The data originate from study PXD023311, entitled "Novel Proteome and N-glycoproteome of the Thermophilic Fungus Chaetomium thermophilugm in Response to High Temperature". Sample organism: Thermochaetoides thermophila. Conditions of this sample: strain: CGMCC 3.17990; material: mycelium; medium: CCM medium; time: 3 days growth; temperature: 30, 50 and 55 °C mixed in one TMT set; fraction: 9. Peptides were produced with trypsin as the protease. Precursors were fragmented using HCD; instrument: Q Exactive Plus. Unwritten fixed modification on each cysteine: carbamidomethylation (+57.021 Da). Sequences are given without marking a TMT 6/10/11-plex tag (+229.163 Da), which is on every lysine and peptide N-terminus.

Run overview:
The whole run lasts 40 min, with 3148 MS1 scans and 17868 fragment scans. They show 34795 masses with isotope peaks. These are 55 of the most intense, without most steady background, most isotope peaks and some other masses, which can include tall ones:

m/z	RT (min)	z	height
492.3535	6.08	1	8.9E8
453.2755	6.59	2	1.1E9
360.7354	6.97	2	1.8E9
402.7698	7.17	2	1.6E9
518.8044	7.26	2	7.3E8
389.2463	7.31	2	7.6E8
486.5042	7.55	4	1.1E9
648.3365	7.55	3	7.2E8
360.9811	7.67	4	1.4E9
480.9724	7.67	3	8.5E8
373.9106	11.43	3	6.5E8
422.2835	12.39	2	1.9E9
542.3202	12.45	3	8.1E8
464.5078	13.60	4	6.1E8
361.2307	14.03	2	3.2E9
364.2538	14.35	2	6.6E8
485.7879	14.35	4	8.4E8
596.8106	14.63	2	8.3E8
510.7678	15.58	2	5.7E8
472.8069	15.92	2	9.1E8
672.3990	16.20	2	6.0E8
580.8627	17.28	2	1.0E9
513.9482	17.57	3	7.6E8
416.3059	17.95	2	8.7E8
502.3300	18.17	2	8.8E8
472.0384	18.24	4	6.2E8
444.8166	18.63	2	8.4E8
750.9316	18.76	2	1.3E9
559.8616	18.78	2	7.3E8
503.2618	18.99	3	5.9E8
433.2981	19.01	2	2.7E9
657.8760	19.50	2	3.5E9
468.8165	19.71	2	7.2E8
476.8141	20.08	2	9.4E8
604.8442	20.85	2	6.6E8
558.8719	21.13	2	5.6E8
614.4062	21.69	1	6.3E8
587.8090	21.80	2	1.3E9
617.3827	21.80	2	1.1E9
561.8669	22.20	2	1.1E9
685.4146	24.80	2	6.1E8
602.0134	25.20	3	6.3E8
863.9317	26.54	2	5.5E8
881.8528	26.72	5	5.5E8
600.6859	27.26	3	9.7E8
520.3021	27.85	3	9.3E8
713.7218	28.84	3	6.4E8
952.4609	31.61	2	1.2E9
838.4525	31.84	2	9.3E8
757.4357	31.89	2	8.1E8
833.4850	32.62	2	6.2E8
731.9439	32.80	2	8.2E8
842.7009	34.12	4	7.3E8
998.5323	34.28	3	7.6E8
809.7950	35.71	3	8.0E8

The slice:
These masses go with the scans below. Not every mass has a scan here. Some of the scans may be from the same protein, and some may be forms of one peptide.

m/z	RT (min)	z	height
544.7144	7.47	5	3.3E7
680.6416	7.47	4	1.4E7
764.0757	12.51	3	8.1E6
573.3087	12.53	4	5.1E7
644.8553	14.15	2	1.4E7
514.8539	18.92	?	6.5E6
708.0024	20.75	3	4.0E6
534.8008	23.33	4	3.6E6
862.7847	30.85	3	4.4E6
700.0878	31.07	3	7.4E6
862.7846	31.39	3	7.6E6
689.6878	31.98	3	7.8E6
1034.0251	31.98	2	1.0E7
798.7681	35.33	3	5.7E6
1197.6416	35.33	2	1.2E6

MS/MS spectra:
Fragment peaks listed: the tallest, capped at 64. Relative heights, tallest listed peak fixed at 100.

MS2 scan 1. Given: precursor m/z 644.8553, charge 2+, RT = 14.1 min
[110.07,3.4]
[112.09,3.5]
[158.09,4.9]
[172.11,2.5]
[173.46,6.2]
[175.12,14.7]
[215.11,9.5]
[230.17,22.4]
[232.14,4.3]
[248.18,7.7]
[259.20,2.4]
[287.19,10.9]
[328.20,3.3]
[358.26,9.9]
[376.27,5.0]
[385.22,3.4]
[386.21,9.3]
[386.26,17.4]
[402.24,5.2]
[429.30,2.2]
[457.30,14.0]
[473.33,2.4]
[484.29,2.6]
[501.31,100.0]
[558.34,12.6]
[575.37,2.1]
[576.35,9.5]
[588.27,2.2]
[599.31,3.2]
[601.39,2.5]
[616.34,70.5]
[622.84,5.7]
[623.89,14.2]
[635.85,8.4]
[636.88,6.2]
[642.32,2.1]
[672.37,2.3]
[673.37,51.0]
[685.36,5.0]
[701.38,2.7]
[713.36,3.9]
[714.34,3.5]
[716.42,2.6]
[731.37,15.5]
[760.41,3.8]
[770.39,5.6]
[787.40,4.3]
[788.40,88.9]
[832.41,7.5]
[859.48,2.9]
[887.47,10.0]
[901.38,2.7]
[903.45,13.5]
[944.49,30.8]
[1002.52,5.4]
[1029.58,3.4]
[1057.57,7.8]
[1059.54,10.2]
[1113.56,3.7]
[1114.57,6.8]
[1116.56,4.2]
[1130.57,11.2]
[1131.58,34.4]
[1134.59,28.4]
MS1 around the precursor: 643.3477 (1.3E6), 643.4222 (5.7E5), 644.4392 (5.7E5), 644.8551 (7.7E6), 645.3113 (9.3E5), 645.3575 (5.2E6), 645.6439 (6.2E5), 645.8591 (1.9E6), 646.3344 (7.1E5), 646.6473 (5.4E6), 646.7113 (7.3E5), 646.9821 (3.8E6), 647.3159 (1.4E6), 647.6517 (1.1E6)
Labelled peaks:
  112.09 imm. R-NH3
  158.09 y1-NH3
  175.12 y1
  215.11 y2-NH3
  230.17 whole tag
  232.14 y2
  259.20 a1
  287.19 b1
  328.20 y3-NH3
  358.26 a2
  385.22 y4-NH3
  386.26 b2
  402.24 y4
  429.30 a3
  457.30 b3
  484.29 y5-NH3
  501.31 y5
  558.34 b4
  599.31 y6-NH3
  616.34 y6
  635.85 p-H2O^2+
  673.37 b5
  713.36 y7-H2O
  714.34 y7-NH3
  731.37 y7
  770.39 b6-H2O
  788.40 b6
  832.41 y8
  859.48 a7
  887.47 b7
  903.45 y9
  944.49 b8
  1002.52 y10
  1029.58 a9
  1057.57 b9
Sequence: GVATN[Deamidated]DVGIGR
Confidence: 99%

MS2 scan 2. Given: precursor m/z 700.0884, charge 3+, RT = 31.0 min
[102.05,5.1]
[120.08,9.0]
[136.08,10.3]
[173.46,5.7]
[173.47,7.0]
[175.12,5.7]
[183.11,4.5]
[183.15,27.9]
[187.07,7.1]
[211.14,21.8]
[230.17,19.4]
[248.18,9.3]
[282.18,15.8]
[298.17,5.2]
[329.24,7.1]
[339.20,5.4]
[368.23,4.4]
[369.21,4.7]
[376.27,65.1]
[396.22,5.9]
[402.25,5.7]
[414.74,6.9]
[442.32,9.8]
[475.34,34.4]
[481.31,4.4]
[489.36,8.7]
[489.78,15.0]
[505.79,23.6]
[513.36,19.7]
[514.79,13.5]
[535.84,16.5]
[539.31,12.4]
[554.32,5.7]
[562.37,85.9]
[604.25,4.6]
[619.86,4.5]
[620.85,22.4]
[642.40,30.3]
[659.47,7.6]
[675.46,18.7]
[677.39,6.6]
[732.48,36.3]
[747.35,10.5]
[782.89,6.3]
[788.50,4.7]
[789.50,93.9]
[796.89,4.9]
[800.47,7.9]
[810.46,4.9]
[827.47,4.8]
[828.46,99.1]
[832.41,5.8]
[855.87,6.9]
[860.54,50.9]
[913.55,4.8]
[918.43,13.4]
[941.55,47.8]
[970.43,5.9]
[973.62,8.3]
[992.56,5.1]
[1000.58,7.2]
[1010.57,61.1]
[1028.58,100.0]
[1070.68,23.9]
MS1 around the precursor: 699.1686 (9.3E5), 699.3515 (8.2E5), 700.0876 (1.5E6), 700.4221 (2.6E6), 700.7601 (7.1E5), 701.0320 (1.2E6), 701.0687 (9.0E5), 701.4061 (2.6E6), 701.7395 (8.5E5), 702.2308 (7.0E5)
Labelled peaks:
  102.05 imm. E
  183.15 PL-CO internal
  187.07 EG internal
  211.14 PL internal
  230.17 whole tag
  282.18 PLA internal
  298.17 LSP internal
  329.24 b1
  339.20 PLAG internal
  369.21 SPLA internal
  376.27 y1
  396.22 PLAGG internal
  442.32 b2
  475.34 y2
  513.36 b3
  535.84 y9^2+
  562.37 y3
  642.40 b4
  675.46 y4
  732.48 y5
  789.50 y6
  800.47 a6
  810.46 b6-H2O
  828.46 b6
  860.54 y7
  913.55 a7
  941.55 b7
  973.62 y8
  1000.58 a8
  1010.57 b8-H2O
  1028.58 b8
  1070.68 y9
Sequence: VLAEGELSPLAGGLSVK
Confidence: 99%

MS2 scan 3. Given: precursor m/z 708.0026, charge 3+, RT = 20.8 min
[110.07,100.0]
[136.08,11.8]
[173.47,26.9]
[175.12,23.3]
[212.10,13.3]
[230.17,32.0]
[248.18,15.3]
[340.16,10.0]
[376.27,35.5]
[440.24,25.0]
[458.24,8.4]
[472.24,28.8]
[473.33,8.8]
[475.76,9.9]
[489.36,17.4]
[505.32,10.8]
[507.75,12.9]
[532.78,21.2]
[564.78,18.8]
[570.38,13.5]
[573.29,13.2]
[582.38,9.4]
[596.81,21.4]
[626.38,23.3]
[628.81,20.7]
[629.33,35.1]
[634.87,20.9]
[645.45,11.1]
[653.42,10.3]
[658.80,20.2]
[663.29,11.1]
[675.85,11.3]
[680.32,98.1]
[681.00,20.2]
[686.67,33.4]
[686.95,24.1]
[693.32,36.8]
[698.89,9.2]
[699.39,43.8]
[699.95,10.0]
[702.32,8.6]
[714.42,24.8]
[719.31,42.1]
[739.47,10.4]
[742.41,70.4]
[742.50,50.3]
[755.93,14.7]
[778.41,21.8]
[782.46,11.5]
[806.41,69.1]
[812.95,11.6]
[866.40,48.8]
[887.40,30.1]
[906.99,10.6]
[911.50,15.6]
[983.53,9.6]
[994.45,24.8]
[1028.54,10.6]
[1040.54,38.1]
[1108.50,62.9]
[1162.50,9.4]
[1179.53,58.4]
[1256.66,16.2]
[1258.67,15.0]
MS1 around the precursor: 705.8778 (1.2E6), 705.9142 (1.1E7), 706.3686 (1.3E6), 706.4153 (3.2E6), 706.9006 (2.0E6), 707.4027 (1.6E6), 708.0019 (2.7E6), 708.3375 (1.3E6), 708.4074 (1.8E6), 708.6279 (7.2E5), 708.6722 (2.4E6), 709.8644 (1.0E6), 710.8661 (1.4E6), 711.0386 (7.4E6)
Labelled peaks:
  110.07 imm. H
  136.08 imm. Y
  175.12 y1
  212.10 PN internal
  230.17 whole tag
  472.24 b7^2+
  507.75 b8^2+
  564.78 b9^2+
  628.81 b10^2+
  629.33 b5-CH4SO
  658.80 y10^2+
  663.29 y5-NH3
  680.32 y5
  686.67 p-CH4SO^3+
  693.32 b5
  702.32 p-NH3^3+
  742.41 b6-CH4SO
  778.41 a6
  806.41 b6
  866.40 y6
  994.45 y7
  1108.50 y8
  1162.50 y9-NH3
  1179.53 y9
Sequence: M[Oxidation]MAGGIHANQWPNYMR
Confidence: 65%
Next best: MM[Oxidation]AGGIHANQWPNYMR, probability 35%
Same sequence; the site is what is uncertain.

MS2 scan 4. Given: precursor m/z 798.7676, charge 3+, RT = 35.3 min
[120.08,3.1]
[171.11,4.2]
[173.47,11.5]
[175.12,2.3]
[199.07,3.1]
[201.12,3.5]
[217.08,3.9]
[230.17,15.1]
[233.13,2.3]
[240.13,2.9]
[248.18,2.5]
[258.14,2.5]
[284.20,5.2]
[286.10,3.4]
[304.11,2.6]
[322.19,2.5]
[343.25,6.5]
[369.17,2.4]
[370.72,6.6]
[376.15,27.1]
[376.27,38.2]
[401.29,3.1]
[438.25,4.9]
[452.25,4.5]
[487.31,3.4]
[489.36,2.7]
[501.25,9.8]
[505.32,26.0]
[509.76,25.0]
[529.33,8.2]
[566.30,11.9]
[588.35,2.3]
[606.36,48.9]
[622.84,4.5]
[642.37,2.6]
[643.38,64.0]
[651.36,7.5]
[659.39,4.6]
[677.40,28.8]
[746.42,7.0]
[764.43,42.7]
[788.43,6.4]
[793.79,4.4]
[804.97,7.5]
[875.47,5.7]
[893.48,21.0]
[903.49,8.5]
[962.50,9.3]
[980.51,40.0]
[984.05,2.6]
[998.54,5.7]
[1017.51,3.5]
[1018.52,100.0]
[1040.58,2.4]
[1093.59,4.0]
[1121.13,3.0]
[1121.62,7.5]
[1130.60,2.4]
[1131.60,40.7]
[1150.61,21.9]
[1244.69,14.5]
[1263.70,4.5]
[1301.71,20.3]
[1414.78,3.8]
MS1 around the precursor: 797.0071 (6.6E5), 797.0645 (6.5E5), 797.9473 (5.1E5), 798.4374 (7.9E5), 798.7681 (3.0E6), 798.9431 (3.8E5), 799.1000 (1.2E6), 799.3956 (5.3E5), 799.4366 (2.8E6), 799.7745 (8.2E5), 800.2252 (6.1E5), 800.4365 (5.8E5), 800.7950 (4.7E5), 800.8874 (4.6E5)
Labelled peaks:
  171.11 LG internal
  199.07 SE-H2O internal
  201.12 LS internal
  217.08 SE internal
  230.17 whole tag
  240.13 GLS-H2O internal
  258.14 GLS internal
  284.20 ILG internal
  286.10 SES-H2O internal
  304.11 SES internal
  343.25 b1
  376.15 PYD internal
  376.27 y1
  487.31 y2-H2O
  505.32 y2
  529.33 b2
  588.35 y3-H2O
  606.36 y3
  643.38 b3
  659.39 y4-H2O
  677.40 y4
  746.42 y5-H2O
  764.43 y5
  875.47 y6-H2O
  893.48 y6
  903.49 b5
  962.50 y7-H2O
  980.51 y7
  1017.51 y16-H2O^2+
  1018.52 b6
  1093.59 y8
  1131.60 b7
  1150.61 y9
  1244.69 b8
  1263.70 y10
  1301.71 b9
  1414.78 b10
Sequence: IWNPYDILGLSESATEK
Confidence: 99%

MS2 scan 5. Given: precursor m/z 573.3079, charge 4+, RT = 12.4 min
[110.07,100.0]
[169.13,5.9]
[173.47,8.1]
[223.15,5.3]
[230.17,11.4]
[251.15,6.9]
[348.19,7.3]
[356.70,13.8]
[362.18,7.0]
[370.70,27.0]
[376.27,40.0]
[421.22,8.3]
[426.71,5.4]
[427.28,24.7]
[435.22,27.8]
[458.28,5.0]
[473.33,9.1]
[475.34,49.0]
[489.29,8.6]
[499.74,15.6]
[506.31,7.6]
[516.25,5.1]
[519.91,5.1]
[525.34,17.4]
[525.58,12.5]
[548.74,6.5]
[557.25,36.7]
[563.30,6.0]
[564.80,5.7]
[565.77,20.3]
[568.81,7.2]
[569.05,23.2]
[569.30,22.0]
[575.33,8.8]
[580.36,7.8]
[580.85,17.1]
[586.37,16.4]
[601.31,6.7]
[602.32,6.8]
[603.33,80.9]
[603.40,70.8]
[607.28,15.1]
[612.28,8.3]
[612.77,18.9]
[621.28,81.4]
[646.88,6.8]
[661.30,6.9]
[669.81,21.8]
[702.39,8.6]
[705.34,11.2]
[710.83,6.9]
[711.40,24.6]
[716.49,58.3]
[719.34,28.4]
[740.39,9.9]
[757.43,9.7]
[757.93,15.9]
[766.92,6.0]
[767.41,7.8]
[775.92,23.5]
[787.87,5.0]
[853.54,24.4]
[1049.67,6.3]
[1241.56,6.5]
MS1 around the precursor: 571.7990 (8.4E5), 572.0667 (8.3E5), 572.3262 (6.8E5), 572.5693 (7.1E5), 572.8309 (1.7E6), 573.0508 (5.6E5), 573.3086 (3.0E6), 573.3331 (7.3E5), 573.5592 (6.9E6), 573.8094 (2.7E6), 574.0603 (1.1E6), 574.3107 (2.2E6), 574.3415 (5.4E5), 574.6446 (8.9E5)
Labelled peaks:
  110.07 imm. H
  223.15 HL-CO internal
  230.17 whole tag
  251.15 HL internal
  362.18 b5-NH3^2+
  370.70 b5^2+
  376.27 y1
  426.71 b6-NH3^2+
  427.28 y5^2+
  435.22 b6^2+
  475.34 y2
  489.29 b3
  499.74 b7^2+
  525.34 y7^2+
  525.58 b12^3+
  548.74 b8-NH3^2+
  557.25 b8^2+
  563.30 y12^3+
  568.81 p-H2O^4+
  569.05 p-NH3^4+
  569.30 p-NH3^4+ 13C
  575.33 a4
  580.85 y8-NH3^2+
  586.37 y3-NH3
  601.31 y13^3+
  603.33 b4
  603.40 y3
  612.28 b9-H2O^2+
  612.77 b9-NH3^2+
  621.28 b9^2+
  646.88 y9^2+
  661.30 b10-NH3^2+
  669.81 b10^2+
  702.39 y10-H2O^2+
  710.83 b11-NH3^2+
  711.40 y10^2+
  716.49 y4
  719.34 b11^2+
  740.39 b5
  766.92 y11-H2O^2+
  767.41 y11-NH3^2+
  775.92 y11^2+
  787.87 b12^2+
  853.54 y5
  1049.67 y7
  1241.56 b9
Sequence: TGTNHEEDQPVHLQVK
Confidence: 99%

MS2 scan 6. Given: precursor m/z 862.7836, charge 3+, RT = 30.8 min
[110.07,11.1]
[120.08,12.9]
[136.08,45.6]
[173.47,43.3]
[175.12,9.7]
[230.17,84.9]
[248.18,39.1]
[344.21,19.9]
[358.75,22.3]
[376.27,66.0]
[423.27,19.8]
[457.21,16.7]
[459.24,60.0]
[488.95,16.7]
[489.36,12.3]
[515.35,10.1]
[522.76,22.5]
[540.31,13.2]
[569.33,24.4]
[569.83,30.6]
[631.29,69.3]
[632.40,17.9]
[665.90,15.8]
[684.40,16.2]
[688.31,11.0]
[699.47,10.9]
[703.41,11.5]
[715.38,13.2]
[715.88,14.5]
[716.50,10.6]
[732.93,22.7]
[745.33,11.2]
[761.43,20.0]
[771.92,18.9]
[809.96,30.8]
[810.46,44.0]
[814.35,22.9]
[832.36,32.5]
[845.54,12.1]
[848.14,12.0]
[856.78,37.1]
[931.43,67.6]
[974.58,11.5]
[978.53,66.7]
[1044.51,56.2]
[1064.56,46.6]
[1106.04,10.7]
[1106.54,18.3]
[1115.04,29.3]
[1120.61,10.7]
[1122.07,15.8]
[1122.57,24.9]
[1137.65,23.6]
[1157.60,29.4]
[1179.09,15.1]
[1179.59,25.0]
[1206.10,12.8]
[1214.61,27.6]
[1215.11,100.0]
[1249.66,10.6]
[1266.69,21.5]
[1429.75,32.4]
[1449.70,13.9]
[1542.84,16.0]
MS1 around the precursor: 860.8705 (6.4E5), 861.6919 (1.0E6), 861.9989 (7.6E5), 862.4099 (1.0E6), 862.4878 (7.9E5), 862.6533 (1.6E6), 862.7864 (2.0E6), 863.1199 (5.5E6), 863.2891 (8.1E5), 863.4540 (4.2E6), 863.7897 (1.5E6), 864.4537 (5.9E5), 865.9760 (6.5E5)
Labelled peaks:
  136.08 imm. Y
  230.17 whole tag
  344.21 b1
  358.75 y4^2+
  376.27 y1
  423.27 y5^2+
  459.24 b2
  515.35 y2-NH3
  569.33 y7^2+
  569.83 y7^2+ 13C
  631.29 b4
  688.31 b5
  699.47 y4-NH3
  715.38 y9^2+
  715.88 y9^2+ 13C
  716.50 y4
  745.33 b6
  771.92 y10^2+
  814.35 b7-H2O
  832.36 b7
  845.54 y5
  856.78 p-H2O^3+
  931.43 b8
  974.58 y6
  978.53 y15^2+
  1044.51 b9
  1064.56 y17^2+
  1106.04 b18^2+
  1106.54 b18^2+ 13C
  1122.07 y18^2+
  1122.57 y18^2+ 13C
  1137.65 y7
  1157.60 b10
  1249.66 y8-NH3
  1266.69 y8
  1429.75 y9
  1449.70 b12
  1542.84 y10
Sequence: NN[Deamidated]GDGGSVILYEYEEALRK
Confidence: 99%

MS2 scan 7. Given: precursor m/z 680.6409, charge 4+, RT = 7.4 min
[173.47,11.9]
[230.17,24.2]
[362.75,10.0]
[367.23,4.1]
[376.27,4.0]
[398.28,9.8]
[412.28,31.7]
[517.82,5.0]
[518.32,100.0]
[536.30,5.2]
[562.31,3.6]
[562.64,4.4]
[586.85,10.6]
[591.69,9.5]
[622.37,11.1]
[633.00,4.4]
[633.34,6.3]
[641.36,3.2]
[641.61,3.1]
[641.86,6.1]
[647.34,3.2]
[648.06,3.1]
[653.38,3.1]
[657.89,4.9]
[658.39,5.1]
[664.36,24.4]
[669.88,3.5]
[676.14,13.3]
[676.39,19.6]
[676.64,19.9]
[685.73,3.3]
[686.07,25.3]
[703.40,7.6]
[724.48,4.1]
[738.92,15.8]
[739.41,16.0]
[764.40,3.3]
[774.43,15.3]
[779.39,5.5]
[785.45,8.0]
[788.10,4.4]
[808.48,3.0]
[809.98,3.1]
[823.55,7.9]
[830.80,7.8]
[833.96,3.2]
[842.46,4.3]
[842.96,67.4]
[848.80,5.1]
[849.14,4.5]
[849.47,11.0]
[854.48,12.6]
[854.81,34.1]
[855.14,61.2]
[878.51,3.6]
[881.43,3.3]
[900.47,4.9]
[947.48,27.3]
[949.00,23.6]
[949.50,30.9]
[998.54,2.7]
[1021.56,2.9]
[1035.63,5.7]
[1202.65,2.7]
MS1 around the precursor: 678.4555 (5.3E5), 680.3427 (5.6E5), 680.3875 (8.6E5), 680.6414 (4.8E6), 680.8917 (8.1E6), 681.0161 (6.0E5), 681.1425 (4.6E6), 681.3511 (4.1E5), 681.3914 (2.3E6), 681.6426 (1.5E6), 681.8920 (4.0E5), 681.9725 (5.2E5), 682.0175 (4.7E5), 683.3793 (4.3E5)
Labelled peaks:
  230.17 whole tag
  362.75 b2^2+
  367.23 b1
  376.27 y1
  412.28 b3^2+
  518.32 b5^2+
  536.30 y2
  562.31 y11^3+
  562.64 y11^3+ 13C
  586.85 b6^2+
  591.69 b10^3+
  622.37 b7^2+
  633.00 y13^3+
  633.34 y13^3+ 13C
  647.34 y3-NH3
  657.89 b8^2+
  658.39 b8^2+ 13C
  664.36 y3
  676.14 p-H2O^4+
  676.39 p-NH3^4+
  676.64 p-NH3^4+ 13C
  686.07 b13^3+
  703.40 y8^2+
  724.48 b2
  738.92 y9^2+
  739.41 y9^2+ 13C
  774.43 y10^2+
  779.39 y4
  823.55 b3
  833.96 y11-H2O^2+
  842.96 y11^2+
  900.47 y12^2+
  947.48 y6
  949.00 y13^2+
  949.50 y13^2+ 13C
  998.54 y14^2+
  1035.63 b5
Sequence: HKVPDHAATKPADQCK
Confidence: 99%

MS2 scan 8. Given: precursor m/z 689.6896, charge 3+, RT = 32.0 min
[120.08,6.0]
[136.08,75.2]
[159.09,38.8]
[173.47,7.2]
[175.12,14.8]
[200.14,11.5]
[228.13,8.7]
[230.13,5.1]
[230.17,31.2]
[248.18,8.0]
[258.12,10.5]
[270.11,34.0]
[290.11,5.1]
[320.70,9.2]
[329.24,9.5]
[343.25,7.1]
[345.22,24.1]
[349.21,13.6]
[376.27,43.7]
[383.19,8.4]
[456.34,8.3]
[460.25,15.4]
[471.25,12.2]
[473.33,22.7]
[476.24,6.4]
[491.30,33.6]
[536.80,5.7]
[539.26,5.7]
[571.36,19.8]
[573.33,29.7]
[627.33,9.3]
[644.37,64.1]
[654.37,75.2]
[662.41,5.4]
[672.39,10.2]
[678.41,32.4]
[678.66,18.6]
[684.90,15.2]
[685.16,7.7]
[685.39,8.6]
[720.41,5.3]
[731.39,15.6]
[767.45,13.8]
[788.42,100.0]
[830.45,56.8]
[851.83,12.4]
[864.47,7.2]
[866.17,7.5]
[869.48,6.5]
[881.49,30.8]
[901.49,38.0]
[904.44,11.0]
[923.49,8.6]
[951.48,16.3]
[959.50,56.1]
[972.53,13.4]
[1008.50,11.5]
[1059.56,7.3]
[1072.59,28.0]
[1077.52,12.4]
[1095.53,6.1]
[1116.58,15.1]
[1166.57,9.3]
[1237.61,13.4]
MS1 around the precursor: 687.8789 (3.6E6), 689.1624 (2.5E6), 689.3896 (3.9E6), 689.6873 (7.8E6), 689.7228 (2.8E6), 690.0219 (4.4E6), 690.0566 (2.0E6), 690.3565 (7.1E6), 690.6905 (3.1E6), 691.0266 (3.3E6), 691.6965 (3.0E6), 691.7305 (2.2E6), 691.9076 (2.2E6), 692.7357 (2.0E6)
Labelled peaks:
  136.08 imm. Y
  159.09 imm. W
  175.12 y1
  230.13 AW-CO internal
  230.17 whole tag
  258.12 AW internal
  343.25 b1
  345.22 y3
  456.34 b2
  460.25 y4
  571.36 b3
  573.33 y5
  644.37 y6
  731.39 b4
  788.42 b5
  830.45 y7
  901.49 y8
  923.49 a6
  951.48 b6
  972.53 y9
  1008.50 b7
  1059.56 y10
  1077.52 b8-H2O
  1095.53 b8
  1116.58 y11
  1166.57 b9
  1237.61 b10
Sequence: ILDCGYGSAAWAIDVAR
Confidence: 99%
Likely also present: VYPTPGDLINIYDK, charge 3, m/z 689.39; its peaks: y1 376.27, y2 491.30, y3 654.37, y4 767.45, y5 881.49, b7 959.50, b8 1072.59

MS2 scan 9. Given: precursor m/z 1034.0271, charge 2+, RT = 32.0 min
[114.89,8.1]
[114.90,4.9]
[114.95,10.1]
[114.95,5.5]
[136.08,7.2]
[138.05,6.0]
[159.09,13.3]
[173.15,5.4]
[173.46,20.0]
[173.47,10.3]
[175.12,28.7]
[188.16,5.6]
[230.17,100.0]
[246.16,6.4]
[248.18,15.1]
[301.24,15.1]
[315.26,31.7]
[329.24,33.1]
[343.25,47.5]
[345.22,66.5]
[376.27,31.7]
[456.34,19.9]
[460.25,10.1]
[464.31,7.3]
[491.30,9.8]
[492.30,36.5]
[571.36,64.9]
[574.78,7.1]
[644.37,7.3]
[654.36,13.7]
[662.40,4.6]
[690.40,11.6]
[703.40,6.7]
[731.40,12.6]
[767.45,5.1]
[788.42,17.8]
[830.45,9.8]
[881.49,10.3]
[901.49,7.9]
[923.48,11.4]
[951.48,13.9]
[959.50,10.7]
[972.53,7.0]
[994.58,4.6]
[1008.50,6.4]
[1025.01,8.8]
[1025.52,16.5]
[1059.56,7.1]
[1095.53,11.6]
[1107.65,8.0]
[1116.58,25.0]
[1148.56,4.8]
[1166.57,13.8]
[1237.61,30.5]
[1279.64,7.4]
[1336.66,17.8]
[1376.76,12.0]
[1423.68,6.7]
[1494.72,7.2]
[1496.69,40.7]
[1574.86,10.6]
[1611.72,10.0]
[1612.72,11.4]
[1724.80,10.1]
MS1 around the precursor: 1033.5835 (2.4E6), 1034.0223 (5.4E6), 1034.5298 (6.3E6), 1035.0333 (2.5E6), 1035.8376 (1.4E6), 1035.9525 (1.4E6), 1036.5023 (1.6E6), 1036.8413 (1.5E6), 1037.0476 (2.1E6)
Same neutral mass as scan 8, at another charge and at about the same time. Shared peaks include scan 8's y3, y4, y6, y7, y8, y9, y10 and y11.
Labelled peaks:
  136.08 imm. Y
  159.09 imm. W
  175.12 y1
  230.17 whole tag
  246.16 y2
  315.26 a1
  343.25 b1
  345.22 y3
  456.34 b2
  460.25 y4
  571.36 b3
  644.37 y6
  703.40 a4
  731.40 b4
  788.42 b5
  830.45 y7
  901.49 y8
  923.48 a6
  951.48 b6
  972.53 y9
  1008.50 b7
  1025.52 p-NH3^2+
  1059.56 y10
  1095.53 b8
  1116.58 y11
  1148.56 b9-H2O
  1166.57 b9
  1237.61 b10
  1279.64 y12
  1336.66 y13
  1423.68 b11
  1494.72 b12
  1496.69 y14
  1611.72 y15
  1612.72 y15 13C
  1724.80 y16
Sequence: ILDCGYGSAAWAIDVAR
Confidence: 99%
Likely also present: VYPTPGDLINIYDK, charge 2, m/z 1033.58; its peaks: y1 376.27, y2 491.30, b2 492.30, y3 654.36, b4 690.40, y4 767.45, y5 881.49, b7 959.50, y6 994.58, y7 1107.65, y10 1376.76, y12 1574.86

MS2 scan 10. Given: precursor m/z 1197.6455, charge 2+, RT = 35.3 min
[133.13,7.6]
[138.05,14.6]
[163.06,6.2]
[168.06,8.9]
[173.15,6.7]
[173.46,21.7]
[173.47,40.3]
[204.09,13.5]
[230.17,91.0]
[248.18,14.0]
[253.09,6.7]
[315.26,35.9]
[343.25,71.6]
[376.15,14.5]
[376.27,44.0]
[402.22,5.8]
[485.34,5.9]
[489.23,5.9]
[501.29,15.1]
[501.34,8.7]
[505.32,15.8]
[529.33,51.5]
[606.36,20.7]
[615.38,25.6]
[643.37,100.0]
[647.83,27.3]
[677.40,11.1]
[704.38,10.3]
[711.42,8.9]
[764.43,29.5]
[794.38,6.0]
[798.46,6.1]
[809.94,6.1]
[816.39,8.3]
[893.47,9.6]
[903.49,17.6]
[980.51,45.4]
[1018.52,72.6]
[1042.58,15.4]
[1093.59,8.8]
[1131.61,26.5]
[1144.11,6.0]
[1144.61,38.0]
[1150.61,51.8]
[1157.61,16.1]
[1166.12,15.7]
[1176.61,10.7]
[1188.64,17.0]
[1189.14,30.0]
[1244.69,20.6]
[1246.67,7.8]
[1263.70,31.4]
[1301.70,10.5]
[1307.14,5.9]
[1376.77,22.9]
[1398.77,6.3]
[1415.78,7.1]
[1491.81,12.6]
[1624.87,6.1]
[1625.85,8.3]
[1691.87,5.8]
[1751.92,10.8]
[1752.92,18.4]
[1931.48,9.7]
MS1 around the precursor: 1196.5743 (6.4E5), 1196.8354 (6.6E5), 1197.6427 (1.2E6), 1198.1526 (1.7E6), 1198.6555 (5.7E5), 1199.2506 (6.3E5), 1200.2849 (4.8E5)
Same neutral mass as scan 4, in a different charge state and at about the same time. The peaks in common include that scan's y3, y4, y5, y6, y7, y8, y9 and y10.
Labelled peaks:
  230.17 whole tag
  315.26 a1
  343.25 b1
  376.15 PYD internal
  376.27 y1
  489.23 PYDI internal
  501.34 a2
  505.32 y2
  529.33 b2
  606.36 y3
  615.38 a3
  643.37 b3
  677.40 y4
  764.43 y5
  893.47 y6
  903.49 b5
  980.51 y7
  1018.52 b6
  1093.59 y8
  1131.61 b7
  1150.61 y9
  1188.64 p-H2O^2+
  1189.14 p-NH3^2+
  1244.69 b8
  1246.67 y10-NH3
  1263.70 y10
  1301.70 b9
  1376.77 y11
  1491.81 y12
  1751.92 y14
  1752.92 y14 13C
Sequence: IWNPYDILGLSESATEK
Confidence: 99%

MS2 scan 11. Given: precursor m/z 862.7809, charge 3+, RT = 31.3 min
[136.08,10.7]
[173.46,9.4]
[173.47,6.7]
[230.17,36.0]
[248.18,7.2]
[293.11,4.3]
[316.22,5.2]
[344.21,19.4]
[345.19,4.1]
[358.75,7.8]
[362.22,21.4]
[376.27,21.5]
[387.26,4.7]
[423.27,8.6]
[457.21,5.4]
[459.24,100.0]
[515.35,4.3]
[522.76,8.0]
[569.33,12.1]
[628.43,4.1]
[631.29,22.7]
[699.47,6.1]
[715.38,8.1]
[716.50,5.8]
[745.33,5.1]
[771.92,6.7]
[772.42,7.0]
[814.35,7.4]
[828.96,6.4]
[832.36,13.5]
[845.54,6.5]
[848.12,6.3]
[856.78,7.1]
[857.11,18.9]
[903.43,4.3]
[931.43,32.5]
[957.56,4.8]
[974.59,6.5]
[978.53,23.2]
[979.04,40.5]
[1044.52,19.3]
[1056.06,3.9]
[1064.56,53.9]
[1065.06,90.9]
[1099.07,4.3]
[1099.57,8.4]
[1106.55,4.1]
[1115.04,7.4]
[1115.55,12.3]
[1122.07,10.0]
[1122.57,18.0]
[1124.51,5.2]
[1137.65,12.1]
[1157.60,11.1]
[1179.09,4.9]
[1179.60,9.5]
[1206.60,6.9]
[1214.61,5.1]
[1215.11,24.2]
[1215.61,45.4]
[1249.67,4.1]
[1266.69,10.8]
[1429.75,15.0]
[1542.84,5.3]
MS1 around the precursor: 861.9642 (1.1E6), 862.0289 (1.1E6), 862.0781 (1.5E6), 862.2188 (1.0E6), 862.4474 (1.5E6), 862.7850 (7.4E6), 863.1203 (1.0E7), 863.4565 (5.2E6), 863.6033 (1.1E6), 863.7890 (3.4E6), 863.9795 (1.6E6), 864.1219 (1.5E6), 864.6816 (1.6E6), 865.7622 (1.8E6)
The same precursor as scan 6. Recurring here: that scan's y8, y9, y9^2+, y10, y10^2+, y15^2+, y17^2+ and y18^2+.
Labelled peaks:
  136.08 imm. Y
  230.17 whole tag
  293.11 YE internal
  316.22 a1
  344.21 b1
  358.75 y4^2+
  376.27 y1
  423.27 y5^2+
  459.24 b2
  515.35 y2-NH3
  569.33 y7^2+
  628.43 y3-NH3
  631.29 b4
  699.47 y4-NH3
  715.38 y9^2+
  716.50 y4
  745.33 b6
  771.92 y10^2+
  772.42 y10^2+ 13C
  814.35 b7-H2O
  832.36 b7
  845.54 y5
  856.78 p-H2O^3+
  857.11 p-NH3^3+
  903.43 a8
  931.43 b8
  957.56 y6-NH3
  974.59 y6
  978.53 y15^2+
  979.04 y15^2+ 13C
  1044.52 b9
  1064.56 y17^2+
  1065.06 y17^2+ 13C
  1122.07 y18^2+
  1122.57 y18^2+ 13C
  1137.65 y7
  1157.60 b10
  1249.67 y8-NH3
  1266.69 y8
  1429.75 y9
  1542.84 y10
Sequence: NN[Deamidated]GDGGSVILYEYEEALRK
Confidence: 99%

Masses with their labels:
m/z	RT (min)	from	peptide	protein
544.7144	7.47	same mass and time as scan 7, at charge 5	HKVPDHAATKPADQCK	Electron transfer flavoprotein-ubiquinone oxidoreductase (G0SAL7)
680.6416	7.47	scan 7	HKVPDHAATKPADQCK	Electron transfer flavoprotein-ubiquinone oxidoreductase (G0SAL7)
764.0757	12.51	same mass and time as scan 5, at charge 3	TGTNHEEDQPVHLQVK	Electron transfer flavoprotein-ubiquinone oxidoreductase (G0SAL7)
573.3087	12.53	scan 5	TGTNHEEDQPVHLQVK	Electron transfer flavoprotein-ubiquinone oxidoreductase (G0SAL7)
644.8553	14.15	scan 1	GVATN[Deamidated]DVGIGR	Electron transfer flavoprotein-ubiquinone oxidoreductase (G0SAL7)
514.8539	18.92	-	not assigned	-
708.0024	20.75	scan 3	M[Oxidation]MAGGIHANQWPNYMR (site uncertain)	S-adenosyl-L-methionine-dependent methyltransferase (G0S859)
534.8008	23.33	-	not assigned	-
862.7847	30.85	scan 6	NN[Deamidated]GDGGSVILYEYEEALRK	Electron transfer flavoprotein-ubiquinone oxidoreductase (G0SAL7)
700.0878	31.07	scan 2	VLAEGELSPLAGGLSVK	J domain-containing protein (G0SHI7)
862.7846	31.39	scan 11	NN[Deamidated]GDGGSVILYEYEEALRK	Electron transfer flavoprotein-ubiquinone oxidoreductase (G0SAL7)
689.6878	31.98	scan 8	ILDCGYGSAAWAIDVAR	S-adenosyl-L-methionine-dependent methyltransferase (G0S859)
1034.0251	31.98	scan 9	ILDCGYGSAAWAIDVAR	S-adenosyl-L-methionine-dependent methyltransferase (G0S859)
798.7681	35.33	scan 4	IWNPYDILGLSESATEK	J domain-containing protein (G0SHI7)
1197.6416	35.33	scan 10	IWNPYDILGLSESATEK	J domain-containing protein (G0SHI7)

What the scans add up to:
- Scans 1, 5, 6, 7 and 11: 4 peptides of Electron transfer flavoprotein-ubiquinone oxidoreductase (CTHT_0042730, G0SAL7, Chaetomium thermophilum). These scans cover residues 243-253, 448-466, 513-528 and 550-565 of its 643 residues.
- Scans 2, 4 and 10: 2 peptides of J domain-containing protein (CTHT_0070160, G0SHI7, Chaetomium thermophilum). These scans cover residues 104-120 and 287-303 of its 703 residues.
- Scans 3, 8 and 9: 2 peptides of S-adenosyl-L-methionine-dependent methyltransferase (CTHT_0029470, G0S859, Chaetomium thermophilum). These scans cover residues 74-90 and 140-155 of its 315 residues.